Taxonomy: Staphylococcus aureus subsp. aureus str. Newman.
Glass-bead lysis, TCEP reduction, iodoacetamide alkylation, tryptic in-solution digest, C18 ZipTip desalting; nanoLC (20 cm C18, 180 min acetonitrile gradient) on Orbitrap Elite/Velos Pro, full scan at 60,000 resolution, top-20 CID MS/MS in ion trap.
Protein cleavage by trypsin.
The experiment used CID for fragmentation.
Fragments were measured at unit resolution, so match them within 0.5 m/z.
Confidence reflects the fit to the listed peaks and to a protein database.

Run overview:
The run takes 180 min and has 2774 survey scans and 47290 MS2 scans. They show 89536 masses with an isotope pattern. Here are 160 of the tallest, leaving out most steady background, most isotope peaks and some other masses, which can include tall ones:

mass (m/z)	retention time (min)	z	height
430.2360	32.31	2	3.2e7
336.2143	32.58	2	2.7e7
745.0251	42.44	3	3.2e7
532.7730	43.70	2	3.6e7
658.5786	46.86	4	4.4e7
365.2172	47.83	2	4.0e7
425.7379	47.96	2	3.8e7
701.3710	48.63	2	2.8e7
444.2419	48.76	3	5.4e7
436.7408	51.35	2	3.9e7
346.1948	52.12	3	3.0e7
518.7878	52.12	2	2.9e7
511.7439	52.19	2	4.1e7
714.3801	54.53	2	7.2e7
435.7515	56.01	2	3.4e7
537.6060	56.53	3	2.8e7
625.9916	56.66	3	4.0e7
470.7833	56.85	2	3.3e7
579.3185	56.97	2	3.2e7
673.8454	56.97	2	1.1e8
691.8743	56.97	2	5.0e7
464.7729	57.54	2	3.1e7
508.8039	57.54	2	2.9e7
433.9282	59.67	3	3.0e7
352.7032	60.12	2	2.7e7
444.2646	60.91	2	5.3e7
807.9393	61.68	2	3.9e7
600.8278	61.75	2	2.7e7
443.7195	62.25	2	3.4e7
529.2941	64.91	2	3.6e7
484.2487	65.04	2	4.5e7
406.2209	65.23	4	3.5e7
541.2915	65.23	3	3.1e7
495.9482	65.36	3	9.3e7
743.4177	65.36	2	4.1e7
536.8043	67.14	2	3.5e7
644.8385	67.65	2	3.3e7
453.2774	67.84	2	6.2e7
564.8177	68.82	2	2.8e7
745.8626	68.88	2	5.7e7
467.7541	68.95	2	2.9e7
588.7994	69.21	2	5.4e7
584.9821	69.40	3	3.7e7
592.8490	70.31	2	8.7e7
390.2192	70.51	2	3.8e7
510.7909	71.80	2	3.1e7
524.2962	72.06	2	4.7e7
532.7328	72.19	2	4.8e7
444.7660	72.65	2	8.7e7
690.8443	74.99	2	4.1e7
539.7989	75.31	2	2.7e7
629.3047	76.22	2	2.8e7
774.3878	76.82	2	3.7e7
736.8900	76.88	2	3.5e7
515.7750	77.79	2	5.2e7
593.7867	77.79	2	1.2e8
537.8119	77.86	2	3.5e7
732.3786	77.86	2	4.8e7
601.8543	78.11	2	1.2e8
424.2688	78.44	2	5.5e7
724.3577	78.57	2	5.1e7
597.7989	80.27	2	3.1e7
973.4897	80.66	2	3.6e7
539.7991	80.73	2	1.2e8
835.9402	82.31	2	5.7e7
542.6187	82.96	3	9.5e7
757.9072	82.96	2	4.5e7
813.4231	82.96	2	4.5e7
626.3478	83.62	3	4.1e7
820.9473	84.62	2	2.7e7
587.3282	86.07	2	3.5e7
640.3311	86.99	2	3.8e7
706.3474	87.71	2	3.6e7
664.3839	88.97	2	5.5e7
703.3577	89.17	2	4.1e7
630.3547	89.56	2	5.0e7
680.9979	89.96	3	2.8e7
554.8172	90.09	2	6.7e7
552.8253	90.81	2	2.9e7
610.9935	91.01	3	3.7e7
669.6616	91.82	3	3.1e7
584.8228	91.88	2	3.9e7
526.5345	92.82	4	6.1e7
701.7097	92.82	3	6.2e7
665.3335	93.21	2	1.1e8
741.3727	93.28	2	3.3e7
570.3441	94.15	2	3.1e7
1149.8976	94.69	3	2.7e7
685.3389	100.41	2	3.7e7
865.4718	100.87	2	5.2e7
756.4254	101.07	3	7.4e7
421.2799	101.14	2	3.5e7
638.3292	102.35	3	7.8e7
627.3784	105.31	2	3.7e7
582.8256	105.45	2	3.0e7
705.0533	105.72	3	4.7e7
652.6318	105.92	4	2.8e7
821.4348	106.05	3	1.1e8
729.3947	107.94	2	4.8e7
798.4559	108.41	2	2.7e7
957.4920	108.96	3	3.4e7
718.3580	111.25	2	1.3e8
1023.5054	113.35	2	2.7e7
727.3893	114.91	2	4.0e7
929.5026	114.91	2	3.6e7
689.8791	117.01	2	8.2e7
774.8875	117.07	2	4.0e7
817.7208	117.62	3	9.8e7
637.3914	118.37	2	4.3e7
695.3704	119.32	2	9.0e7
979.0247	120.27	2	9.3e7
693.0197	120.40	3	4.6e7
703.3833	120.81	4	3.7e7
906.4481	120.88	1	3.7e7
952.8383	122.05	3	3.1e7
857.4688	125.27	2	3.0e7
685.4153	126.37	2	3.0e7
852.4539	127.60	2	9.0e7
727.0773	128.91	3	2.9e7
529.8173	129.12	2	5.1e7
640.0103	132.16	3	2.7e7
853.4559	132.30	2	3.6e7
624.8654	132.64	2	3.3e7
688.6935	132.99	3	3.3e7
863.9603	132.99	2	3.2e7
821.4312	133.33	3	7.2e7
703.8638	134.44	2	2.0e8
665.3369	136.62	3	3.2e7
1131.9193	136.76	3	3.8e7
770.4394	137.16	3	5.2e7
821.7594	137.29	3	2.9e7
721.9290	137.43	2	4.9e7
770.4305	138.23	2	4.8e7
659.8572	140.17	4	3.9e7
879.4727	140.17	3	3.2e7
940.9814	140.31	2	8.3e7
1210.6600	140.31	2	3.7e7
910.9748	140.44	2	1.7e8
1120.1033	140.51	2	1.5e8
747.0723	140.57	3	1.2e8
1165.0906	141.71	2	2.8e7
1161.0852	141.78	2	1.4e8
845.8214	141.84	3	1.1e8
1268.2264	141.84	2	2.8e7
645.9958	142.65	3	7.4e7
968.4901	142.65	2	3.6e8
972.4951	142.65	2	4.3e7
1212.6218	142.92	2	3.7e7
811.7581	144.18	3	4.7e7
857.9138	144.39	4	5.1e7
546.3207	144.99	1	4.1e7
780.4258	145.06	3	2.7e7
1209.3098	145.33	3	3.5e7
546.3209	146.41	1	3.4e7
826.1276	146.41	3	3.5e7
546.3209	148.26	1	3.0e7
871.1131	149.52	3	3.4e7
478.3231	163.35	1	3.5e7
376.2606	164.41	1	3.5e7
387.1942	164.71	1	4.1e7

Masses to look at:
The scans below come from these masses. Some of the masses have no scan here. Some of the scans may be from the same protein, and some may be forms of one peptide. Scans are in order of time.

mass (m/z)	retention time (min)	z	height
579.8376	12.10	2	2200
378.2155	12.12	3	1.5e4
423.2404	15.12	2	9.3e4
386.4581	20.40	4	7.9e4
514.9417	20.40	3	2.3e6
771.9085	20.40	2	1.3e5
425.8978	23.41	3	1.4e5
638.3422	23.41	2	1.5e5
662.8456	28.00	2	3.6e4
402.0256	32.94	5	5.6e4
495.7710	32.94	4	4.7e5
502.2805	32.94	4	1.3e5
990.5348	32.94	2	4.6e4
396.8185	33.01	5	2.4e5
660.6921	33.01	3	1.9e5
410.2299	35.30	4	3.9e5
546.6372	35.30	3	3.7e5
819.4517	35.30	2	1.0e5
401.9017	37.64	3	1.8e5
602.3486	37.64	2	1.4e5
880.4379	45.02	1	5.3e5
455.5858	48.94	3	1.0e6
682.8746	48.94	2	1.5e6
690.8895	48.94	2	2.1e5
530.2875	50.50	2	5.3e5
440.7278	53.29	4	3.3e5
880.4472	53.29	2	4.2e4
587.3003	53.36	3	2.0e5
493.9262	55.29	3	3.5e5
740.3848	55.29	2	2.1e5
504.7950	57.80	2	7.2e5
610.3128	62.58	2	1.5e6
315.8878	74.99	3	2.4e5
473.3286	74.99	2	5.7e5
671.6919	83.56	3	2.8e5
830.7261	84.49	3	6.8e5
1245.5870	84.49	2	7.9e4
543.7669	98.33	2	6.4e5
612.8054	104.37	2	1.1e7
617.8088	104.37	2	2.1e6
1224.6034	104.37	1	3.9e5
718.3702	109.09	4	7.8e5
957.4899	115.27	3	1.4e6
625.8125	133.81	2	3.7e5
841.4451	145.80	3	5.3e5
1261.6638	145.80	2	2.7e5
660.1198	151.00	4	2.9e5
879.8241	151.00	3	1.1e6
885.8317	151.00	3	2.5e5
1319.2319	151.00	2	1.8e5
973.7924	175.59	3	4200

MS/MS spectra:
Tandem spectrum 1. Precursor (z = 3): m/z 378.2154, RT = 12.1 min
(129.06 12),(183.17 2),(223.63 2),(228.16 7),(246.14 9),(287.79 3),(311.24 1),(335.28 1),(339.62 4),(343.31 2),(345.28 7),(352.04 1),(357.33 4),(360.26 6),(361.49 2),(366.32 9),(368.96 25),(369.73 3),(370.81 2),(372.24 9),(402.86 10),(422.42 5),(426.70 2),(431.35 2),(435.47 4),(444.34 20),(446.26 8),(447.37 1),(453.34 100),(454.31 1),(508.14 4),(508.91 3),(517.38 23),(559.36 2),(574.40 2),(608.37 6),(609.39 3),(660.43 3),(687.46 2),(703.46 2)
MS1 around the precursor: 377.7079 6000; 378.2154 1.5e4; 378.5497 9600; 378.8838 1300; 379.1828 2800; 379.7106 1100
Leading candidate: VKTTEKAEAR (confident)
From: Small ribosomal subunit protein bS20 (rpsT, A6QHC8)
Fragment annotation:
223.63 → y4++
246.14 → y2
287.79 → y5++
357.33 → y3-H2O
372.24 → prec-H2O+++
402.86 → y7++
444.34 → b8++ or y8-H2O++
446.26 → y4
447.37 → y4 iso1
453.34 → y8++
517.38 → y9++
574.40 → y5

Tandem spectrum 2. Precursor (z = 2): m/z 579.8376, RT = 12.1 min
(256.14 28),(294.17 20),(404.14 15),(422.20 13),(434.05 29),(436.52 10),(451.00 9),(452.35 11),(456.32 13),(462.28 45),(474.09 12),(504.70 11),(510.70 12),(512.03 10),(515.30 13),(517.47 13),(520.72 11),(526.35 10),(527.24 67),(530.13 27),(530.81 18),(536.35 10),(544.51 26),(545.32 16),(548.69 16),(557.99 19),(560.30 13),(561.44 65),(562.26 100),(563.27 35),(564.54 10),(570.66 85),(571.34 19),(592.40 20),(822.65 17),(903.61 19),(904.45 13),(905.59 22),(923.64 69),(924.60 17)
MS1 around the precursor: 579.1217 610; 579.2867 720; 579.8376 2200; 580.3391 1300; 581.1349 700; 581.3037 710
Leading candidate: VK(+8)TTEK(+8)AEAR(+10) (confident)
From: Small ribosomal subunit protein bS20 (rpsT, A6QHC8)
Fragment annotation:
256.14 → y2
456.32 → y4
462.28 → y8++
570.66 → prec-H2O++
592.40 → y5
822.65 → y7
903.61 → b8
904.45 → b8 iso1
905.59 → y8-H2O
923.64 → y8
924.60 → y8 iso1

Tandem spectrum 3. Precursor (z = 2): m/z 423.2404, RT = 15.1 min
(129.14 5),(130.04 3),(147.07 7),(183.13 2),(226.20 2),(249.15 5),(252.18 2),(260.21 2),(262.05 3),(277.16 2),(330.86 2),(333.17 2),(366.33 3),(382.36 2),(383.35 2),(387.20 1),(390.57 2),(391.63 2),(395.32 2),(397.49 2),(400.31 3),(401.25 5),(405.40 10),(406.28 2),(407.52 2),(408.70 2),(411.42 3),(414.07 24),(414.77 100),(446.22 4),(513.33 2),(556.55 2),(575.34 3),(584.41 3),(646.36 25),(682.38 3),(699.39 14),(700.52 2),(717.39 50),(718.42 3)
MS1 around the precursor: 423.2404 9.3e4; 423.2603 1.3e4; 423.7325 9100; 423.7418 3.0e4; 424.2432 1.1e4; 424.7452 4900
Leading candidate: KAAELADK (confident)
From: Uncharacterized peptidase SAV1708 (SAV1708, Q99TF5)
Fragment annotation:
129.14 → y1-H2O
147.07 → y1
262.05 → y2
333.17 → y3
383.35 → b4-NH3
400.31 → b4
414.07 → prec-H2O++
446.22 → y4
513.33 → b5
575.34 → y5
584.41 → b6
646.36 → y6
682.38 → b7-NH3
699.39 → b7
700.52 → b7 iso1
717.39 → y7
718.42 → y7 iso1

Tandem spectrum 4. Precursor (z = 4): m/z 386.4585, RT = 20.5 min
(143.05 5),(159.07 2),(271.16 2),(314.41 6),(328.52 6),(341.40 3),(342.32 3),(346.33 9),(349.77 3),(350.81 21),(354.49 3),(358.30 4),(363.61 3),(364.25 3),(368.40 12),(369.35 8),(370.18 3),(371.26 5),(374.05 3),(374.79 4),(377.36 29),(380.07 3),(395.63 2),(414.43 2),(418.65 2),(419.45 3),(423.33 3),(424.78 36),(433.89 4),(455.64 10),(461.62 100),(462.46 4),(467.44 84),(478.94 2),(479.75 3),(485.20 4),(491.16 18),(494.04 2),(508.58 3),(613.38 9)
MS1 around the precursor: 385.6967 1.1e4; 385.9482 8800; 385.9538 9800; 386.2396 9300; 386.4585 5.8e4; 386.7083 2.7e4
Leading candidate: AAQSNLIHSNK(+8)ADR(+10) (confident)
From: Small ribosomal subunit protein bS20 (rpsT, A6QHC8)
Fragment annotation:
143.05 → b2
271.16 → b3
358.30 → b4
371.26 → y3
423.33 → y7++
461.62 → b9++
613.38 → b12-H2O++

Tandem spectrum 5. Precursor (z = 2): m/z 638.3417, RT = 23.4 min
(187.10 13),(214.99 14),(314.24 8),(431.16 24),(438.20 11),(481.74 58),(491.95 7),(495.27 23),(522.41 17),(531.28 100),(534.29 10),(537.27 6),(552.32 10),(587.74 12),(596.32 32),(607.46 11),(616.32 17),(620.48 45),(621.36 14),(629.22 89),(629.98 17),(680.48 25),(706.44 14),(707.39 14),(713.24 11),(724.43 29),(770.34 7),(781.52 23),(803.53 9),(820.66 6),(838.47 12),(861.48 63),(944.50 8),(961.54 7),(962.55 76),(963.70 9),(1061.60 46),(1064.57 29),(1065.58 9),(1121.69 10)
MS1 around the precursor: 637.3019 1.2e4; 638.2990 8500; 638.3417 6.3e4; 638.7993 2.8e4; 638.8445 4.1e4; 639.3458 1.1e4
Leading candidate: TLVTHQTGPEGK(+8) (confident)
From: Succinate--CoA ligase [ADP-forming] subunit beta (sucC, A6QGE5)
Fragment annotation:
187.10 → a2
314.24 → b3
431.16 → y8++
438.20 → y4
481.74 → y9++
495.27 → y5
522.41 → y10-H2O++
531.28 → y10++
534.29 → b5-H2O
552.32 → b5
596.32 → y6
629.22 → prec-H2O++
680.48 → b6
706.44 → y7-H2O
707.39 → y7-NH3
724.43 → y7
781.52 → b7
820.66 → b8-H2O
838.47 → b8
861.48 → y8
944.50 → y9-H2O
962.55 → y9
963.70 → y9 iso1
1061.60 → y10
1064.57 → b10
1065.58 → b10 iso1
1121.69 → b11

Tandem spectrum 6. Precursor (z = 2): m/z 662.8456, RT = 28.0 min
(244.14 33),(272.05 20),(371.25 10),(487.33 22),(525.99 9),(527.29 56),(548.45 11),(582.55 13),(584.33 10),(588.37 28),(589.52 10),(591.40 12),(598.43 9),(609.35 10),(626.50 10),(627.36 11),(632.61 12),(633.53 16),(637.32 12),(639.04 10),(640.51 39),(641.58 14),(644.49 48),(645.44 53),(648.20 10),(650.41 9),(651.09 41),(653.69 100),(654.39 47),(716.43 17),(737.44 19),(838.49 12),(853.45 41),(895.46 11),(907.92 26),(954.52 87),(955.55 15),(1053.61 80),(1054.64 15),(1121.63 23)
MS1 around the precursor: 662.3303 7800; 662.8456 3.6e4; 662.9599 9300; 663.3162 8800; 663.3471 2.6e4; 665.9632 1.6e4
Leading candidate: (cam)-TLVTHQTGPEGK (tentative)
From: Succinate--CoA ligase [ADP-forming] subunit beta (sucC, A6QGE5), if the peptide is right
Fragment annotation:
244.14 → a2
371.25 → b3
487.33 → y5
527.29 → y10++
588.37 → y6
589.52 → y6 iso1
591.40 → b5-H2O
609.35 → b5
653.69 → prec-H2O++
716.43 → y7
737.44 → b6
838.49 → b7
853.45 → y8
895.46 → b8
954.52 → y9
955.55 → y9 iso1
1053.61 → y10
1054.64 → y10 iso1
1121.63 → b10

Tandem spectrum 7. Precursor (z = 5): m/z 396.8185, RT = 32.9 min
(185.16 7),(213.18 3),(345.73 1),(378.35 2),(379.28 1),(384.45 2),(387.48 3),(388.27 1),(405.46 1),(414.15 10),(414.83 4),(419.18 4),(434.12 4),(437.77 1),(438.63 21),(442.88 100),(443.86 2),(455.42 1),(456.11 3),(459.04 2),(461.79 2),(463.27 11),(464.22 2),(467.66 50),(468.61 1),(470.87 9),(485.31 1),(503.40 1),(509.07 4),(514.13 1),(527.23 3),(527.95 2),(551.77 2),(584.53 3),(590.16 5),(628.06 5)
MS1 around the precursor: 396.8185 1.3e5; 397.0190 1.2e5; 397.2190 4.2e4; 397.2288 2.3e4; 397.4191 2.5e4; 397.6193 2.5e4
Leading candidate: LVDKAAQSNLIHSNKADR (confident)
From: Small ribosomal subunit protein bS20 (rpsT, A6QHC8)
Fragment annotation:
185.16 → a2
213.18 → b2
414.15 → y7++
470.87 → y8++
628.06 → y11++

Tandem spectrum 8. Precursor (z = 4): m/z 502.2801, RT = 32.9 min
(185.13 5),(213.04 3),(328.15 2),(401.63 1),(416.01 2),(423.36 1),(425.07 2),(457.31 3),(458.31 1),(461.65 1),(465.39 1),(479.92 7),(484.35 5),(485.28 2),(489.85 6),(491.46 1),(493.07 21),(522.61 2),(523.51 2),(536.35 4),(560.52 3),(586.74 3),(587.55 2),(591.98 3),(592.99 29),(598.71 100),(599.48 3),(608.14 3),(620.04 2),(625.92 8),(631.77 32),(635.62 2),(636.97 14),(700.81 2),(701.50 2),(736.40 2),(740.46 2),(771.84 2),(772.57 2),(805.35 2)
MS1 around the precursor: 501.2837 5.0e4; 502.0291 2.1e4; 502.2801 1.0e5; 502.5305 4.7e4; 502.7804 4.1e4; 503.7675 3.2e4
Leading candidate: LVDK(+8)AAQSNLIHSNK(+8)ADR(+10) (confident)
From: Small ribosomal subunit protein bS20 (rpsT, A6QHC8)
Fragment annotation:
213.04 → b2
479.92 → y8++
536.35 → y9++
560.52 → y15+++
598.71 → y16+++
625.92 → y17-H2O+++
631.77 → y17+++
636.97 → y11++
771.84 → y14++

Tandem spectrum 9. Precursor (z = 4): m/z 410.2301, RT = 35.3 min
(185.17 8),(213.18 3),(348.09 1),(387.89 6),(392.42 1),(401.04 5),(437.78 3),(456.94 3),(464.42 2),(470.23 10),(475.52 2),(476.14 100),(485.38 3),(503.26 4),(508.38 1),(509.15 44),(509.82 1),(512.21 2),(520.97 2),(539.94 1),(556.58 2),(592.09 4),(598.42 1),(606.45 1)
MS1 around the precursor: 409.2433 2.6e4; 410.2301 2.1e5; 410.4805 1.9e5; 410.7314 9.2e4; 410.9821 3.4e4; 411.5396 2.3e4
Relative to scan 8, this peptide measures about 368.20 Da lighter. Shared peaks include that scan's b2. Moved by the same mass, divided by the ion's charge: that scan's y16+++ to 476.14 (y13+++ here), y17+++ to 509.15 (y14+++ here).
Leading candidate: LVDKAAQSNLIHSNK (confident)
From: Small ribosomal subunit protein bS20 (rpsT, A6QHC8)
Fragment annotation:
185.17 → a2
213.18 → b2
456.94 → y8++
470.23 → y13-H2O+++
476.14 → y13+++
485.38 → y4
509.15 → y14+++
592.09 → y11++

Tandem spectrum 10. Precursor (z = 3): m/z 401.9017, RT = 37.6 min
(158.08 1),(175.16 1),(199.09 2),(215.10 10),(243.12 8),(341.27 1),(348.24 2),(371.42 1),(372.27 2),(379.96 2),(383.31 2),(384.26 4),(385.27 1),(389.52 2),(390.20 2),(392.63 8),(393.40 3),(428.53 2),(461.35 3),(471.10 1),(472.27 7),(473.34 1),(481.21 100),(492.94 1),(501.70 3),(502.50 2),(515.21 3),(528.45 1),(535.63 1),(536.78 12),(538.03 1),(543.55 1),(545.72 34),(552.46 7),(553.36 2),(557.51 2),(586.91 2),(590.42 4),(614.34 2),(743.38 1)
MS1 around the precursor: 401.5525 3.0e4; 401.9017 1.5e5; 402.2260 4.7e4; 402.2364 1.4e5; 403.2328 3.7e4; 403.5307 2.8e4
Leading candidate: LEGTNVELGK(+8)K(+8) (confident)
From: Succinate--CoA ligase [ADP-forming] subunit beta (sucC, A6QGE5)
Fragment annotation:
215.10 → a2
243.12 → b2
383.31 → b4-H2O
461.35 → y4
472.27 → y9-H2O++
481.21 → y9++
515.21 → b5
536.78 → y10-H2O++
545.72 → y10++
590.42 → y5
614.34 → b6

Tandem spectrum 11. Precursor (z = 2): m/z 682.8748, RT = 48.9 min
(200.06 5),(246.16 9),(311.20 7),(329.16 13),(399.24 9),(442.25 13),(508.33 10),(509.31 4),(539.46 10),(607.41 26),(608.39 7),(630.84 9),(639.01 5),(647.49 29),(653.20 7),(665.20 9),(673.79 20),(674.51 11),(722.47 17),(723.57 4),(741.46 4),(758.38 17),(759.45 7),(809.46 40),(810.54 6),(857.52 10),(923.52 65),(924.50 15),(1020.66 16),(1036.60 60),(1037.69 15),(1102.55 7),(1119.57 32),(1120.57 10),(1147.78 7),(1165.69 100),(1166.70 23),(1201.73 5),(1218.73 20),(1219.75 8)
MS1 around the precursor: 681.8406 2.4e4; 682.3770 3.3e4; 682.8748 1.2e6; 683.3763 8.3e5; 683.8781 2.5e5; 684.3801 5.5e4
Leading candidate: AKELNSDVYVVK (confident)
From: Succinate--CoA ligase [ADP-forming] subunit beta (sucC, A6QGE5)
Fragment annotation:
200.06 → b2
246.16 → y2
311.20 → b3-H2O
329.16 → b3
442.25 → b4
508.33 → y4
509.31 → y4 iso1
607.41 → y5
608.39 → y5 iso1
647.49 → y11++
673.79 → prec-H2O++
722.47 → y6
723.57 → y6 iso1
741.46 → b7-NH3
758.38 → b7
759.45 → b7 iso1
809.46 → y7
810.54 → y7 iso1
857.52 → b8
923.52 → y8
924.50 → y8 iso1
1020.66 → b9
1036.60 → y9
1037.69 → y9 iso1
1102.55 → b10-NH3
1119.57 → b10
1120.57 → b10 iso1
1165.69 → y10
1166.70 → y10 iso1
1201.73 → b11-NH3
1218.73 → b11
1219.75 → b11 iso1

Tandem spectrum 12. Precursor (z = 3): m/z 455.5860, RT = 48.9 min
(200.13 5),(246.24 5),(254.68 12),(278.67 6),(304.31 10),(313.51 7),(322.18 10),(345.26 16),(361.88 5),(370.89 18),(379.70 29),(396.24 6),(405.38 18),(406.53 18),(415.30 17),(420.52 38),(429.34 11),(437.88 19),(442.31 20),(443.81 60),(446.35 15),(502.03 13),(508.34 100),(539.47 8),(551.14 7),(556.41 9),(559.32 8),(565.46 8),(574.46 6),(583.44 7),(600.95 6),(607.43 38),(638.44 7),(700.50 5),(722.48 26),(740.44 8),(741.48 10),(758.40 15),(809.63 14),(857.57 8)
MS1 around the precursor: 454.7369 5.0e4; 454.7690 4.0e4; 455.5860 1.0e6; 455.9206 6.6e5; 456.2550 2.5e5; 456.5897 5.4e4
The same neutral mass as scan 11, at another charge and at about the same time. Recurring here: that scan's b2, b4, b7, b8, y2, y4, y5 and y6.
Leading candidate: AKELNSDVYVVK (confident)
From: Succinate--CoA ligase [ADP-forming] subunit beta (sucC, A6QGE5)
Fragment annotation:
200.13 → b2
246.24 → y2
254.68 → y4++
278.67 → b5++
304.31 → y5++
322.18 → b6++
345.26 → y3
361.88 → y6++
370.89 → b7-H2O++
379.70 → b7++
396.24 → y7-H2O++
405.38 → y7++
420.52 → b8-H2O++
429.34 → b8++
442.31 → b4
502.03 → b9-H2O++
508.34 → y4
556.41 → b5
574.46 → y10-H2O++
583.44 → y10++
600.95 → b11-H2O++
607.43 → y5
638.44 → y11-H2O++
722.48 → y6
740.44 → b7-H2O
758.40 → b7
857.57 → b8

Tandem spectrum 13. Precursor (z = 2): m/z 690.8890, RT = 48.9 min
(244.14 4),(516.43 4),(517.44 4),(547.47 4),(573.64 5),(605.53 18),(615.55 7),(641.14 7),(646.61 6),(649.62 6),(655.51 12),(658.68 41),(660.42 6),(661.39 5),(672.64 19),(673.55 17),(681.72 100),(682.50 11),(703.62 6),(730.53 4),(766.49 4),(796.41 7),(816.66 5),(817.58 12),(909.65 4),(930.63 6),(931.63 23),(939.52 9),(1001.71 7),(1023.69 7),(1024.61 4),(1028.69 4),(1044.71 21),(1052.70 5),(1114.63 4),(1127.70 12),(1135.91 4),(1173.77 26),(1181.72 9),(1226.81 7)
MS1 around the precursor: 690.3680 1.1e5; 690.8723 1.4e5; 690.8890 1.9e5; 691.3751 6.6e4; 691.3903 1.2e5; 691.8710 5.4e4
Leading candidate: AK(+8)ELNSDVYVVK(+8) (confident)
From: Succinate--CoA ligase [ADP-forming] subunit beta (sucC, A6QGE5)
Fragment annotation:
516.43 → y4
547.47 → b5-NH3
615.55 → y5
646.61 → y11-H2O++
655.51 → y11++
681.72 → prec-H2O++
730.53 → y6
766.49 → b7
817.58 → y7
931.63 → y8
1028.69 → b9
1044.71 → y9
1127.70 → b10
1173.77 → y10
1226.81 → b11

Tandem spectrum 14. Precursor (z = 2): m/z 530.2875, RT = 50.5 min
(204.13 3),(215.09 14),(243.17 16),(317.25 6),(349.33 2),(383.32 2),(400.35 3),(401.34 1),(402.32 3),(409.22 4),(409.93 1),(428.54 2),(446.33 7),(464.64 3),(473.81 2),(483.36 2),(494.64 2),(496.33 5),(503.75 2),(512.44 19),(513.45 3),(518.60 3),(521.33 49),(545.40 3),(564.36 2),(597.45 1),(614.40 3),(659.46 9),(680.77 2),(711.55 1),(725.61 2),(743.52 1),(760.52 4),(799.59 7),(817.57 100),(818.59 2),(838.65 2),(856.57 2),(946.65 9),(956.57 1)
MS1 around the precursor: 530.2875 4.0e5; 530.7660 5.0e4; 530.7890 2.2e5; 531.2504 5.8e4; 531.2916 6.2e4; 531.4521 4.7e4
Against scan 10, this peptide measures about 144.12 Da lighter. Shared peaks include that scan's b2 and b6. Shifted by that mass, divided by the ion's charge: scan 10's y4 to 317.25 (y3 here), y5 to 446.33 (y4 here), y9++ to 409.22 (y8++ here).
Leading candidate: LEGTNVELGK (confident)
From: Succinate--CoA ligase [ADP-forming] subunit beta (sucC, A6QGE5)
Fragment annotation:
204.13 → y2
215.09 → a2
243.17 → b2
317.25 → y3
383.32 → b4-H2O
400.35 → y8-H2O++
409.22 → y8++
446.33 → y4
521.33 → prec-H2O++
545.40 → y5
614.40 → b6
659.46 → y6
760.52 → y7
799.59 → y8-H2O
817.57 → y8
818.59 → y8 iso1
838.65 → b8-H2O
856.57 → b8
946.65 → y9

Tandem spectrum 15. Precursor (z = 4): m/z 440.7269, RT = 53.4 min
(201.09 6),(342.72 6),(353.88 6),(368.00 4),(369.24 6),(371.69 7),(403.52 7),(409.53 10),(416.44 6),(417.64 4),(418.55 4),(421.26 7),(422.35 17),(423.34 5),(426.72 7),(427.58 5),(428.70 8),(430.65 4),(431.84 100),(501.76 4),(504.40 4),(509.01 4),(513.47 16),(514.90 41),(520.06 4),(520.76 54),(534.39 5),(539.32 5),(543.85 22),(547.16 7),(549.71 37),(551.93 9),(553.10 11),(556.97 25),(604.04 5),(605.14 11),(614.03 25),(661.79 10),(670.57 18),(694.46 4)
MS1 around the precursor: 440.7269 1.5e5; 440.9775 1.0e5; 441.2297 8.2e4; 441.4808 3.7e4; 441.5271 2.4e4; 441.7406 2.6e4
Leading candidate: LSGYINSYGVHSIHGR (confident)
From: Pyruvate ferredoxin oxidoreductase, beta subunit (porB, A0A0H3KCH0)
Fragment annotation:
201.09 → b2
369.24 → y3
409.53 → y11+++
421.26 → b4
431.84 → y8++
513.47 → y9++
520.76 → y14+++
534.39 → b5
549.71 → y15+++
556.97 → y10++
614.03 → y11++
661.79 → y12-NH3++ or y12-H2O++
670.57 → y12++

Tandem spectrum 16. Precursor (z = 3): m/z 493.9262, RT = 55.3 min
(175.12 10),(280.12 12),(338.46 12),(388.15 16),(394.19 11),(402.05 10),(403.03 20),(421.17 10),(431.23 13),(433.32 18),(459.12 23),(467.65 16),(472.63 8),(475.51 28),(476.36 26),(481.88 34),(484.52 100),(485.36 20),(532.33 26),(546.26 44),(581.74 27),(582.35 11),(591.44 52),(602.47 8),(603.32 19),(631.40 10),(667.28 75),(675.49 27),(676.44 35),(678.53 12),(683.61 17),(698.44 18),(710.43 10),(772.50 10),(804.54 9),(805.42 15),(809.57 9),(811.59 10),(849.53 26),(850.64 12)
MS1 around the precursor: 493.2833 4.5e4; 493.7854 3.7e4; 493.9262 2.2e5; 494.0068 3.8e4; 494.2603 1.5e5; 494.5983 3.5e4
Leading candidate: RLYIEEGC(cam)AIQK (confident)
From: Succinate--CoA ligase [ADP-forming] subunit beta (sucC, A6QGE5)
Fragment annotation:
338.46 → b5++ or y6++
388.15 → y3
431.23 → b7++
433.32 → b3
467.65 → y8++
546.26 → b4
603.32 → b10++
667.28 → b11++
675.49 → b5
676.44 → y6
804.54 → b6
805.42 → y7

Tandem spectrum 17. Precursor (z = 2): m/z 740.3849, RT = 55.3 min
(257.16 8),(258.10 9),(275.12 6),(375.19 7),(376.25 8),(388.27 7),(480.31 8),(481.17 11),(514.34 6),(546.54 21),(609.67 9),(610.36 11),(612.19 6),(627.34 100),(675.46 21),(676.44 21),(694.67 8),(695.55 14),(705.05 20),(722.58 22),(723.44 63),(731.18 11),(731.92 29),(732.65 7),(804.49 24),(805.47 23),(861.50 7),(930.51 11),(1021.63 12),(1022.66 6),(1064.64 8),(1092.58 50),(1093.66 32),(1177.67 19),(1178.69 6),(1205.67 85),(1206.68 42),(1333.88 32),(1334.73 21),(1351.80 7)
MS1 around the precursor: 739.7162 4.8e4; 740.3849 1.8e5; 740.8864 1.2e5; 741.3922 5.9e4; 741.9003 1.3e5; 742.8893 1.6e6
Same neutral mass as scan 16, in a different charge state and at about the same time. Recurring here: that scan's b4, b5, b6, y3, y6 and y7.
Leading candidate: RLYIEEGC(cam)AIQK (confident)
From: Succinate--CoA ligase [ADP-forming] subunit beta (sucC, A6QGE5)
Fragment annotation:
257.16 → y2-H2O
275.12 → y2
388.27 → y3
546.54 → b4
675.46 → b5
676.44 → y6
804.49 → b6
805.47 → y7
861.50 → b7
1021.63 → b8
1022.66 → b8 iso1
1064.64 → a9
1092.58 → b9
1093.66 → b9 iso1
1177.67 → a10
1205.67 → b10
1206.68 → b10 iso1
1333.88 → b11
1334.73 → b11 iso1

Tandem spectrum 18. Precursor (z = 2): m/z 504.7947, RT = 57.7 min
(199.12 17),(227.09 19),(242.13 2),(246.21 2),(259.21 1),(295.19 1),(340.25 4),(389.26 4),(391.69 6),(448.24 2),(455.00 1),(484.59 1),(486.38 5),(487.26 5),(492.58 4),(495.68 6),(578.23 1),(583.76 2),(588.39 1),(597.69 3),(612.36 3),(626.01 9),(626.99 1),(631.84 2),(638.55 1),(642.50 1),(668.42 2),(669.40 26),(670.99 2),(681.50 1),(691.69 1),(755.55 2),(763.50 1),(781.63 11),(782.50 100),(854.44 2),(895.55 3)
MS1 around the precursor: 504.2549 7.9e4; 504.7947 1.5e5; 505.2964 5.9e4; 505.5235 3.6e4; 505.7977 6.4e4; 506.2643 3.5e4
Leading candidate: IILGDENVK(+8) (confident)
From: Succinate--CoA ligase [ADP-forming] subunit beta (sucC, A6QGE5)
Fragment annotation:
199.12 → a2
227.09 → b2
340.25 → b3
391.69 → y7++
612.36 → y5
669.40 → y6
782.50 → y7
895.55 → y8

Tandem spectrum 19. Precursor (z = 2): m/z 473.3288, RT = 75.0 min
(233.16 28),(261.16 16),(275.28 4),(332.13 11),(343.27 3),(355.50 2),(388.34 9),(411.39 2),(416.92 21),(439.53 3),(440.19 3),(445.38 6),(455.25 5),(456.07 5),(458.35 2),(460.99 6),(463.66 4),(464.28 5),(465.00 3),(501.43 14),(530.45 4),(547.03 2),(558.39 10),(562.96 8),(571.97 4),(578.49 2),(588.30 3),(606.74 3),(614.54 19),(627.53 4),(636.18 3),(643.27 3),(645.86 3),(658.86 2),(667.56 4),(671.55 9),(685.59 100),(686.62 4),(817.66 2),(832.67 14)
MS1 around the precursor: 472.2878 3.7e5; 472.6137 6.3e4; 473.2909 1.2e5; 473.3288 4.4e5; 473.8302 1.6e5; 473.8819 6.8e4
Leading candidate: LFALLIKK (confident)
From: Uncharacterized peptidase SAV1708 (SAV1708, Q99TF5)
Fragment annotation:
233.16 → a2
261.16 → b2
275.28 → y2
332.13 → b3
343.27 → y6++
388.34 → y3
416.92 → y7++
445.38 → b4
501.43 → y4
530.45 → a5
558.39 → b5
614.54 → y5
667.56 → y6-H2O
671.55 → b6
685.59 → y6
686.62 → y6 iso1
832.67 → y7

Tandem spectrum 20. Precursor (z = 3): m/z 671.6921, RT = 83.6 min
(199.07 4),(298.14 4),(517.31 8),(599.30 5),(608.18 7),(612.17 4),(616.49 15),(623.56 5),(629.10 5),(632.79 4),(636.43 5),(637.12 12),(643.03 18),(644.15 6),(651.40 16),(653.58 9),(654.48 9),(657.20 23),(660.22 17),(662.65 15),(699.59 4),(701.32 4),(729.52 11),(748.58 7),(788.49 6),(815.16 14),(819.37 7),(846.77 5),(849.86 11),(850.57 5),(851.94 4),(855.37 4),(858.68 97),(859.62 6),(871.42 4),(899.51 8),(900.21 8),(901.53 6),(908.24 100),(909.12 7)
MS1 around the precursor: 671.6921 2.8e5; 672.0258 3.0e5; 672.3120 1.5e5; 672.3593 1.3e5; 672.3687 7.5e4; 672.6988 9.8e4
Leading candidate: (+26)-TAVSNNADNKNELVSLAVK (leaning)
From: Small ribosomal subunit protein bS20 (rpsT, A6QHC8), if the peptide is right
Fragment annotation:
199.07 → b2
298.14 → b3
517.31 → y5
608.18 → y11++
616.49 → y6
643.03 → b12++
699.59 → b13++
729.52 → y7
815.16 → y15++
849.86 → y16-H2O++ or y16-NH3++
858.68 → y8 or y16++
908.24 → y17++

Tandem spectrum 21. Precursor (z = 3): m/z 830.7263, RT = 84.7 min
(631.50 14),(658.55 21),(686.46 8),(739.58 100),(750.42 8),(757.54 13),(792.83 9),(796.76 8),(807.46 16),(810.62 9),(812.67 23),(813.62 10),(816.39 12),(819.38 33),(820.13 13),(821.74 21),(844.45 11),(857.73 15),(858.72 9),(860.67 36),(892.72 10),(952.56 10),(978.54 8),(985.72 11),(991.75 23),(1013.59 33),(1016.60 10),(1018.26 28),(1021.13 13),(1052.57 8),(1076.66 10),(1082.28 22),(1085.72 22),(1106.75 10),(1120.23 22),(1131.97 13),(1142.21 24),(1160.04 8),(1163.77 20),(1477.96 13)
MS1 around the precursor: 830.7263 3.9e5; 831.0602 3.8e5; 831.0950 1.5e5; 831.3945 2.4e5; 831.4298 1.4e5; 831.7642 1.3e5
Leading candidate: NNVKPNWC(cam)PGC(cam)GDFSVQAAIQK (confident)
From: Pyruvate ferredoxin oxidoreductase, beta subunit (porB, A0A0H3KCH0)
Fragment annotation:
658.55 → y6
739.58 → y14++ or y7-H2O
750.42 → b13++
757.54 → y7
810.62 → y15-H2O++
819.38 → y15++
991.75 → y9
1013.59 → b8
1016.60 → b18++
1018.26 → y18++
1082.28 → y19++
1106.75 → y10
1131.97 → y20++
1163.77 → y11
1477.96 → y14

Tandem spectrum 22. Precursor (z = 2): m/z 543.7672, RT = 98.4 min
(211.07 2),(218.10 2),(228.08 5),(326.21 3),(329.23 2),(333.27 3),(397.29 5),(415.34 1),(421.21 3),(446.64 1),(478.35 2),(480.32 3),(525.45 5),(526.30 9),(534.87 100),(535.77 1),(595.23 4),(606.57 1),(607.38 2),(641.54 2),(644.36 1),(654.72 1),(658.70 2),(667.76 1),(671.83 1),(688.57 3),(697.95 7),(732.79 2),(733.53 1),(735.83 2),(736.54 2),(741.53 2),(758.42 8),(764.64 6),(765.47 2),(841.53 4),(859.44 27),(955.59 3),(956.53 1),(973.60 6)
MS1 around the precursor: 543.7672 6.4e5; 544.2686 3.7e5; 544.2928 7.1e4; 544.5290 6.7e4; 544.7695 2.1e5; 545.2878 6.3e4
Leading candidate: INTYDWFK (confident)
From: Pyruvate ferredoxin oxidoreductase, beta subunit (porB, A0A0H3KCH0)
Fragment annotation:
211.07 → b2-NH3
228.08 → b2
421.21 → y6-H2O++
478.35 → y7-H2O++
480.32 → y3
534.87 → prec-H2O++
595.23 → y4
758.42 → y5
841.53 → y6-H2O
859.44 → y6
955.59 → y7-H2O
973.60 → y7

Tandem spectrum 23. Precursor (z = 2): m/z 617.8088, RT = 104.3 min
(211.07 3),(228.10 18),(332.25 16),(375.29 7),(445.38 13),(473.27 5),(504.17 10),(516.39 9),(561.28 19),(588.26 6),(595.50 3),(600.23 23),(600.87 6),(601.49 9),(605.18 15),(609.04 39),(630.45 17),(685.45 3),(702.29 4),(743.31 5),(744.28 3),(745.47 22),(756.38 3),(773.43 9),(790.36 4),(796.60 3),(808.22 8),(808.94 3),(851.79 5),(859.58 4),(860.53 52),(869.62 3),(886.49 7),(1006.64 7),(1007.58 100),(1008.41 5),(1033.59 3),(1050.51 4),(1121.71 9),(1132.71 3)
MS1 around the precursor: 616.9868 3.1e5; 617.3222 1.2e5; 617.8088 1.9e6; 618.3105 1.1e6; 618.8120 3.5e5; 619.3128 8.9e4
Leading candidate: INFDDNALFR(+10) (confident)
From: Succinate--CoA ligase [ADP-forming] subunit beta (sucC, A6QGE5)
Fragment annotation:
211.07 → b2-NH3
228.10 → b2
332.25 → y2
375.29 → b3
445.38 → y3
473.27 → b4-NH3
504.17 → y8++
516.39 → y4
561.28 → y9++
588.26 → b5-NH3
609.04 → prec-H2O++
630.45 → y5
702.29 → b6-NH3
745.47 → y6
773.43 → b7-NH3
790.36 → b7
860.53 → y7
886.49 → b8-NH3
1007.58 → y8
1008.41 → y8 iso1
1033.59 → b9-NH3
1050.51 → b9
1121.71 → y9

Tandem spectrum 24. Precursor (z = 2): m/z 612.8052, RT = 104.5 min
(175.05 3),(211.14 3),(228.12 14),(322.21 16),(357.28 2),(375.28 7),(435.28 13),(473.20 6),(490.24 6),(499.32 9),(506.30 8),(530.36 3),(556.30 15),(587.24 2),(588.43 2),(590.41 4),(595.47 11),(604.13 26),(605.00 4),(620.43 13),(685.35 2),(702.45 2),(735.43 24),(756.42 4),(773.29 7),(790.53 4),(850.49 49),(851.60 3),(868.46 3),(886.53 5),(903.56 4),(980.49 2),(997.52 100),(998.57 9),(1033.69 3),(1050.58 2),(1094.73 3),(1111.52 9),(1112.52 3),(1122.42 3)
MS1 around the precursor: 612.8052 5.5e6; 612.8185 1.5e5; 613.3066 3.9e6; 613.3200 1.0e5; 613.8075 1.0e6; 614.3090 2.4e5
Compared with scan 23, the neutral mass is about 10.01 Da lighter. Shared peaks include that scan's b2, b3, b7 and b9. Shifted by that mass: that scan's y2 to 322.21, y3 to 435.28, y4 to 506.30, y5 to 620.43, y6 to 735.43.
Leading candidate: INFDDNALFR (confident)
From: Succinate--CoA ligase [ADP-forming] subunit beta (sucC, A6QGE5)
Fragment annotation:
175.05 → y1
211.14 → b2-NH3
228.12 → b2
322.21 → y2
357.28 → b3-H2O
375.28 → b3
435.28 → y3
473.20 → b4-NH3
490.24 → b4
499.32 → y8++
506.30 → y4
556.30 → y9++
587.24 → b5-H2O
604.13 → prec-H2O++
620.43 → y5
702.45 → b6-NH3
735.43 → y6
773.29 → b7-NH3
790.53 → b7
850.49 → y7
851.60 → y7 iso1
886.53 → b8-NH3
903.56 → b8
980.49 → y8-NH3
997.52 → y8
998.57 → y8 iso1
1050.58 → b9
1111.52 → y9
1112.52 → y9 iso1

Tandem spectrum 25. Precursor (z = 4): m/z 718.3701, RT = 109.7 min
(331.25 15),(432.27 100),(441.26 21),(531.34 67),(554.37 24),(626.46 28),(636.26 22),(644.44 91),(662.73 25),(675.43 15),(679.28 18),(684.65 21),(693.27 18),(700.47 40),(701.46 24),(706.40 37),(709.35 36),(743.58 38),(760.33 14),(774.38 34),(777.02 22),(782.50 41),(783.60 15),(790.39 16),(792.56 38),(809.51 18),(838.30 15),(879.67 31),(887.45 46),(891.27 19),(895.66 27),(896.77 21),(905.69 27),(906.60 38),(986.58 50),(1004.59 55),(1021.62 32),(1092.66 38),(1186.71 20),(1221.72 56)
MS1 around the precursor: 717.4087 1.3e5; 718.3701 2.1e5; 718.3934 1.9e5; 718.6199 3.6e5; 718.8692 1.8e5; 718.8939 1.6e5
Leading candidate: SLEEGQAVEFEVVEGDRGPQAANVVKL (tentative)
From: Cold shock protein CspA (cspA, Q7A2R8), if the peptide is right
Fragment annotation:
441.26 → b4-H2O or y4-NH3
554.37 → y5-H2O
626.46 → y6-NH3 or b6-H2O
644.44 → b6
662.73 → y13++
700.47 → b13-H2O++
709.35 → b13++
777.02 → y15++
891.27 → y17++

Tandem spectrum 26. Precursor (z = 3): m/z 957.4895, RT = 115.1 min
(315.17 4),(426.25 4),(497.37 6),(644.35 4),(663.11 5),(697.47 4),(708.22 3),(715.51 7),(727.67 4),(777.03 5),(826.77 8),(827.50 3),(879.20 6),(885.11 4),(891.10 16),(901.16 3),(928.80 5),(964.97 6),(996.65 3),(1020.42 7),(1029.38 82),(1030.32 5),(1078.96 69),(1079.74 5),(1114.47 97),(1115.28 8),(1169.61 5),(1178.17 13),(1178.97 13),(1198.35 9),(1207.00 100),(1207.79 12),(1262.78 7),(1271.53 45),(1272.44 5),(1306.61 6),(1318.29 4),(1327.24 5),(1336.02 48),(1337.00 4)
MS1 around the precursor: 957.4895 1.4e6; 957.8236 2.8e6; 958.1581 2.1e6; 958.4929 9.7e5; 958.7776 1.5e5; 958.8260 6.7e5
Leading candidate: SLEEGQAVEFEVVEGDRGPQAANVVKL (confident)
From: Cold shock protein CspA (cspA, Q7A2R8)
Fragment annotation:
644.35 → b6
663.11 → y13++
715.51 → b7
727.67 → y14++
777.03 → y15++
826.77 → y16++
891.10 → y17++ or y25+++
996.65 → y10
1029.38 → y19++
1078.96 → b20++ or y20++
1114.47 → b21++ or y21++
1178.17 → y22++
1198.35 → b23-H2O++ or y23-NH3++
1207.00 → b23++ or y23++
1271.53 → y24++
1336.02 → y25++

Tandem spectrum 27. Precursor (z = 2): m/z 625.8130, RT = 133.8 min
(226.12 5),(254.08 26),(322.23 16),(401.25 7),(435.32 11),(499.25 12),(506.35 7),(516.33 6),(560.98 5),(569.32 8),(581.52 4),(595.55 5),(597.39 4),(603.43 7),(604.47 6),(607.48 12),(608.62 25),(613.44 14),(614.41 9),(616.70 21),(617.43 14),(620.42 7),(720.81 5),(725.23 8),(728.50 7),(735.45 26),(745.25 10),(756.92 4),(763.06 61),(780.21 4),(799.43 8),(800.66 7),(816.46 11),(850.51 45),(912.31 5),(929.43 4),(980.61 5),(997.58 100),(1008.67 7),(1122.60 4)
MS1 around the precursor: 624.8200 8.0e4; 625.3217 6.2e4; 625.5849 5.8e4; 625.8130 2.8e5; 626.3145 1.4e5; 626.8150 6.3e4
Leading candidate: (+26)-INFDDNALFR (doubtful)
From: Succinate--CoA ligase [ADP-forming] subunit beta (sucC, A6QGE5), if the peptide is right
Fragment annotation:
226.12 → a2
254.08 → b2
322.23 → y2
401.25 → b3
435.32 → y3
499.25 → b4-NH3
506.35 → y4
516.33 → b4
613.44 → b5-H2O
616.70 → prec-H2O++
620.42 → y5
735.45 → y6
745.25 → b6
799.43 → b7-NH3
816.46 → b7
850.51 → y7
929.43 → b8
980.61 → y8-NH3
997.58 → y8

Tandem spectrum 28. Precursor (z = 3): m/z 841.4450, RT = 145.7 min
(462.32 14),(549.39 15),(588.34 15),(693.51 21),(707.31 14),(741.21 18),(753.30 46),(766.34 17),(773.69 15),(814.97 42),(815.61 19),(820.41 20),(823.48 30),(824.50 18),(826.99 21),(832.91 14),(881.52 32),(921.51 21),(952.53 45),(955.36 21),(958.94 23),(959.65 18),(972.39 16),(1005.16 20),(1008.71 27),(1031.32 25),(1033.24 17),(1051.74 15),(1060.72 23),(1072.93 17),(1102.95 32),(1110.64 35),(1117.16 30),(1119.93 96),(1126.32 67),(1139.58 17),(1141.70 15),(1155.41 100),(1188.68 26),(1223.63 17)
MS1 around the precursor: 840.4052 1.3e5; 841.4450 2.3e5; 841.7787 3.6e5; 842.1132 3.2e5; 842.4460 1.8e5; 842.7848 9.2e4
Leading candidate: NVAPLELALSSGATFVAQGFSSDIK (fairly confident)
From: Pyruvate ferredoxin oxidoreductase, beta subunit (porB, A0A0H3KCH0)
Fragment annotation:
462.32 → y4
549.39 → y5
753.30 → y7
881.52 → y8
921.51 → b9
952.53 → y9
1008.71 → b10
1031.32 → b21++
1051.74 → y10
1119.93 → y22++
1155.41 → y23++
1188.68 → b24++
1223.63 → b13

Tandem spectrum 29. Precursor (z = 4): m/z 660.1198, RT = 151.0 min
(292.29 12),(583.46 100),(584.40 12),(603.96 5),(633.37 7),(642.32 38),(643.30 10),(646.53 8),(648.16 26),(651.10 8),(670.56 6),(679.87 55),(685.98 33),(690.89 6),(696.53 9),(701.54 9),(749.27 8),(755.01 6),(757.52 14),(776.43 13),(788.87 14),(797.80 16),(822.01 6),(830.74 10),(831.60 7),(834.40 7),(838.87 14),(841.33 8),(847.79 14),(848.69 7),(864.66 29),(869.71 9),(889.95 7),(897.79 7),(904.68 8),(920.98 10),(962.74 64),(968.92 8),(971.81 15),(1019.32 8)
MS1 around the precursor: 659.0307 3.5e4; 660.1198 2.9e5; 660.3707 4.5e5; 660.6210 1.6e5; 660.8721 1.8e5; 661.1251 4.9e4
Leading candidate: C(cam)DVIAEGIVEAVKEVDLTLPLVVR (fairly confident)
From: Succinate--CoA ligase [ADP-forming] subunit beta (sucC, A6QGE5)
Fragment annotation:
292.29 → y5++
583.46 → y5
584.40 → y5 iso1
651.10 → y18+++
696.53 → y6
757.52 → b14++
776.43 → y14++
797.80 → y7 or b15-H2O++
864.66 → b16++
920.98 → b17++
962.74 → b18-H2O++
971.81 → b18++
1019.32 → b19-H2O++

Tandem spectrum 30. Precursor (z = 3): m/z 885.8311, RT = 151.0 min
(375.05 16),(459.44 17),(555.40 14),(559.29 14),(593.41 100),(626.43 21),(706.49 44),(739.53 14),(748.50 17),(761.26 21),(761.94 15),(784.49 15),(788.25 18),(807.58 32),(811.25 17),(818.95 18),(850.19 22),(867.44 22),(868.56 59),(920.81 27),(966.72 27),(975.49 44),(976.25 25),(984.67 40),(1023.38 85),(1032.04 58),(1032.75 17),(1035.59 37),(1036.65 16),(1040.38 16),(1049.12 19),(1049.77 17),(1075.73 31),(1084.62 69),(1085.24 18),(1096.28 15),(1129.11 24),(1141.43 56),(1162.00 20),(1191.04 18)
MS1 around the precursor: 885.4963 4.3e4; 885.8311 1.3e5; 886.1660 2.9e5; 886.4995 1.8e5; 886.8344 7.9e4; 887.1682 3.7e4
Leading candidate: C(cam)DVIAEGIVEAVK(+8)EVDLTLPLVVR(+10) (confident)
From: Succinate--CoA ligase [ADP-forming] subunit beta (sucC, A6QGE5)
Fragment annotation:
375.05 → b3
559.29 → b5
593.41 → y5
706.49 → y6
761.26 → b14++ or y21+++
807.58 → y7
811.25 → b15++
850.19 → y15++
868.56 → b16++
966.72 → b18-H2O++
975.49 → b18++
984.67 → y18++
1032.04 → b19++
1035.59 → y9
1036.65 → y9 iso1
1049.12 → y19++
1084.62 → y20++
1141.43 → y21++
1191.04 → y22++

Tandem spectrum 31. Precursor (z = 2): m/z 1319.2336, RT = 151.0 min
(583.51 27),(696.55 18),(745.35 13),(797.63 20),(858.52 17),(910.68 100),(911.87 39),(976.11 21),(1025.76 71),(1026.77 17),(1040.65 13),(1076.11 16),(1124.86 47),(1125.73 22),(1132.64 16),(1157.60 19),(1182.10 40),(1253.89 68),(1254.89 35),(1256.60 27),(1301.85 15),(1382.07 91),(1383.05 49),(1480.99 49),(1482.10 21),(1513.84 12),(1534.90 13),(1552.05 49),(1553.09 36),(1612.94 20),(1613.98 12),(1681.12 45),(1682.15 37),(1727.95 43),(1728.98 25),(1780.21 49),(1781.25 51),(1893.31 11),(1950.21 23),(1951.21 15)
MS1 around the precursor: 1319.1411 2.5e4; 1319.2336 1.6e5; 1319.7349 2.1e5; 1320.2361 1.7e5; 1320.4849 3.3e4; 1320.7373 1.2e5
Leading candidate: C(cam)DVIAEGIVEAVKEVDLTLPLVVR (confident)
From: Succinate--CoA ligase [ADP-forming] subunit beta (sucC, A6QGE5)
Fragment annotation:
583.51 → y5
696.55 → y6
745.35 → b7
797.63 → y7
858.52 → b8
910.68 → y8
911.87 → y8 iso1
1025.76 → y9
1026.77 → y9 iso1
1124.86 → y10
1125.73 → y10 iso1
1157.60 → b11
1182.10 → y22++
1253.89 → y11
1254.89 → y11 iso1
1256.60 → b12
1382.07 → y12
1383.05 → y12 iso1
1480.99 → y13
1482.10 → y13 iso1
1513.84 → b14
1552.05 → y14
1553.09 → y14 iso1
1612.94 → b15
1613.98 → b15 iso1
1681.12 → y15
1682.15 → y15 iso1
1727.95 → b16
1728.98 → b16 iso1
1780.21 → y16
1781.25 → y16 iso1
1893.31 → y17
1950.21 → y18
1951.21 → y18 iso1

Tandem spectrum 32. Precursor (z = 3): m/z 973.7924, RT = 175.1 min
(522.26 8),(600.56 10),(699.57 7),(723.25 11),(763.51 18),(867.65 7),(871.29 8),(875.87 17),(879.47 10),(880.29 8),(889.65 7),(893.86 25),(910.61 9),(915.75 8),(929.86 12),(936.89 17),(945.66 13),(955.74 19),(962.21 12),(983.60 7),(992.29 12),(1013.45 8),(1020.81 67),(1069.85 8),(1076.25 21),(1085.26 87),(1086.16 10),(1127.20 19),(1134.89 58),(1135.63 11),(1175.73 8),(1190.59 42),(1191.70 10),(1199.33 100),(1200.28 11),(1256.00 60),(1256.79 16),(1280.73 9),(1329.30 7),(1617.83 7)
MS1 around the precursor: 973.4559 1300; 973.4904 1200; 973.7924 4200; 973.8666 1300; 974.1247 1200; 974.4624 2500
Leading candidate: GFGFIEVEGENDVFVHFSAINQDGYK with an M+1 precursor (doubtful) / GFGFIEVEGENDVFVHFSAIN(deam)QDGYK (doubtful) / GFGFIEVEGENDVFVHFSAINQ(deam)DGYK (doubtful) / GFGFIEVEGEN(deam)DVFVHFSAINQDGYK (doubtful)
From: Cold shock protein CspA (cspA, Q7A2R8)
Fragment annotation (first sequence):
522.26 → b5
763.51 → y13++
879.47 → b8
962.21 → b17++
992.29 → y17++
1020.81 → y18++
1076.25 → y19-H2O++
1085.26 → y19++
1134.89 → y20++
1199.33 → y21++
1256.00 → y22++
1329.30 → y23++

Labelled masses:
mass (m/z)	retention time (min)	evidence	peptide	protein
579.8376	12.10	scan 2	VK(+8)TTEK(+8)AEAR(+10)	rpsT
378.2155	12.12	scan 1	VKTTEKAEAR	rpsT
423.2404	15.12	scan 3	KAAELADK	SAV1708
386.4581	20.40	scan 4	AAQSNLIHSNK(+8)ADR(+10)	rpsT
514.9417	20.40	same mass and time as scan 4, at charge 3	AAQSNLIHSNK(+8)ADR(+10)	rpsT
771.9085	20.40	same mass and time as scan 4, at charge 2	AAQSNLIHSNK(+8)ADR(+10)	rpsT
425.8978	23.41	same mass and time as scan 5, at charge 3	TLVTHQTGPEGK(+8)	sucC
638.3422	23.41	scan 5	TLVTHQTGPEGK(+8)	sucC
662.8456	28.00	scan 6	(cam)-TLVTHQTGPEGK (uncertain)	sucC, if the peptide is right
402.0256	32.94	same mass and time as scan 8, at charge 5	LVDK(+8)AAQSNLIHSNK(+8)ADR(+10)	rpsT
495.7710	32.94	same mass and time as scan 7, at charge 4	LVDKAAQSNLIHSNKADR	rpsT
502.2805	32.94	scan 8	LVDK(+8)AAQSNLIHSNK(+8)ADR(+10)	rpsT
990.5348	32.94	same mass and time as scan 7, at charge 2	LVDKAAQSNLIHSNKADR	rpsT
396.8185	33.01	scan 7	LVDKAAQSNLIHSNKADR	rpsT
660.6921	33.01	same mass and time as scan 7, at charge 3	LVDKAAQSNLIHSNKADR	rpsT
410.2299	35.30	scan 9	LVDKAAQSNLIHSNK	rpsT
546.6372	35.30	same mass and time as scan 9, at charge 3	LVDKAAQSNLIHSNK	rpsT
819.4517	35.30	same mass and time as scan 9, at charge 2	LVDKAAQSNLIHSNK	rpsT
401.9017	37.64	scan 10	LEGTNVELGK(+8)K(+8)	sucC
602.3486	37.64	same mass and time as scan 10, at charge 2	LEGTNVELGK(+8)K(+8)	sucC
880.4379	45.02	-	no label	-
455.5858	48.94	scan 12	AKELNSDVYVVK	sucC
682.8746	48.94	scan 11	AKELNSDVYVVK	sucC
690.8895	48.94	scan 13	AK(+8)ELNSDVYVVK(+8)	sucC
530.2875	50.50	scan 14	LEGTNVELGK	sucC
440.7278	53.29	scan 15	LSGYINSYGVHSIHGR	porB
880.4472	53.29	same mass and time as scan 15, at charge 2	LSGYINSYGVHSIHGR	porB
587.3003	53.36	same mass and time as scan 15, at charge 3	LSGYINSYGVHSIHGR	porB
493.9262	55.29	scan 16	RLYIEEGC(cam)AIQK	sucC
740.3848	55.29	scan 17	RLYIEEGC(cam)AIQK	sucC
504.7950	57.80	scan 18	IILGDENVK(+8)	sucC
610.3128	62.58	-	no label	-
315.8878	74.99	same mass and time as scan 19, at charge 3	LFALLIKK	SAV1708
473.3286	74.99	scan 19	LFALLIKK	SAV1708
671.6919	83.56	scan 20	(+26)-TAVSNNADNKNELVSLAVK (uncertain)	rpsT, if the peptide is right
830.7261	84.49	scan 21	NNVKPNWC(cam)PGC(cam)GDFSVQAAIQK	porB
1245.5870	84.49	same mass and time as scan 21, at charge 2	NNVKPNWC(cam)PGC(cam)GDFSVQAAIQK	porB
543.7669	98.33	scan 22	INTYDWFK	porB
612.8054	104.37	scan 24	INFDDNALFR	sucC
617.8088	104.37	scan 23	INFDDNALFR(+10)	sucC
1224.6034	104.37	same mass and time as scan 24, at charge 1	INFDDNALFR	sucC
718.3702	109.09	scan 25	SLEEGQAVEFEVVEGDRGPQAANVVKL (uncertain)	cspA, if the peptide is right
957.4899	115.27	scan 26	SLEEGQAVEFEVVEGDRGPQAANVVKL	cspA
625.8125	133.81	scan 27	(+26)-INFDDNALFR (only a guess)	sucC, if the peptide is right
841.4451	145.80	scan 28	NVAPLELALSSGATFVAQGFSSDIK	porB
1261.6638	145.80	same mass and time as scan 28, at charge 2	NVAPLELALSSGATFVAQGFSSDIK	porB
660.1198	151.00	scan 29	C(cam)DVIAEGIVEAVKEVDLTLPLVVR	sucC
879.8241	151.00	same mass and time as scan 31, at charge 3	C(cam)DVIAEGIVEAVKEVDLTLPLVVR	sucC
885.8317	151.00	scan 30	C(cam)DVIAEGIVEAVK(+8)EVDLTLPLVVR(+10)	sucC
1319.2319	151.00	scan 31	C(cam)DVIAEGIVEAVKEVDLTLPLVVR	sucC
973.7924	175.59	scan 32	GFGFIEVEGENDVFVHFSAINQDGYK with an M+1 precursor (modification uncertain)	cspA

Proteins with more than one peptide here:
- Scans 1, 2, 4, 7, 8 and 9: 4 peptides of Small ribosomal subunit protein bS20 (rpsT, A6QHC8). These scans cover residues 11-20 and 56-73 of its 83 residues. Scan 20 may belong here too.
- Scans 3 and 19: 2 peptides of Uncharacterized peptidase SAV1708 (SAV1708, Q99TF5). These scans cover residues 41-48 and 141-148 of its 351 residues.
- Scans 5, 10, 11, 12, 13, 14, 16, 17, 18, 23, 24, 29, 30 and 31: 8 peptides of Succinate--CoA ligase [ADP-forming] subunit beta (sucC, A6QGE5). These scans cover residues 35-46, 80-91, 95-106, 216-225, 304-312 and 325-359 of its 388 residues. Scans 6 and 27 may belong here too.
- Scans 15, 21, 22 and 28: 4 peptides of Pyruvate ferredoxin oxidoreductase, beta subunit (porB, A0A0H3KCH0). These scans cover residues 9-30, 54-69, 151-175 and 205-212 of its 288 residues.
- Scans 26 and 32: 2 peptides of Cold shock protein CspA (cspA, Q7A2R8). These scans cover residues 14-66 of its 66 residues. Scan 25 may belong here too.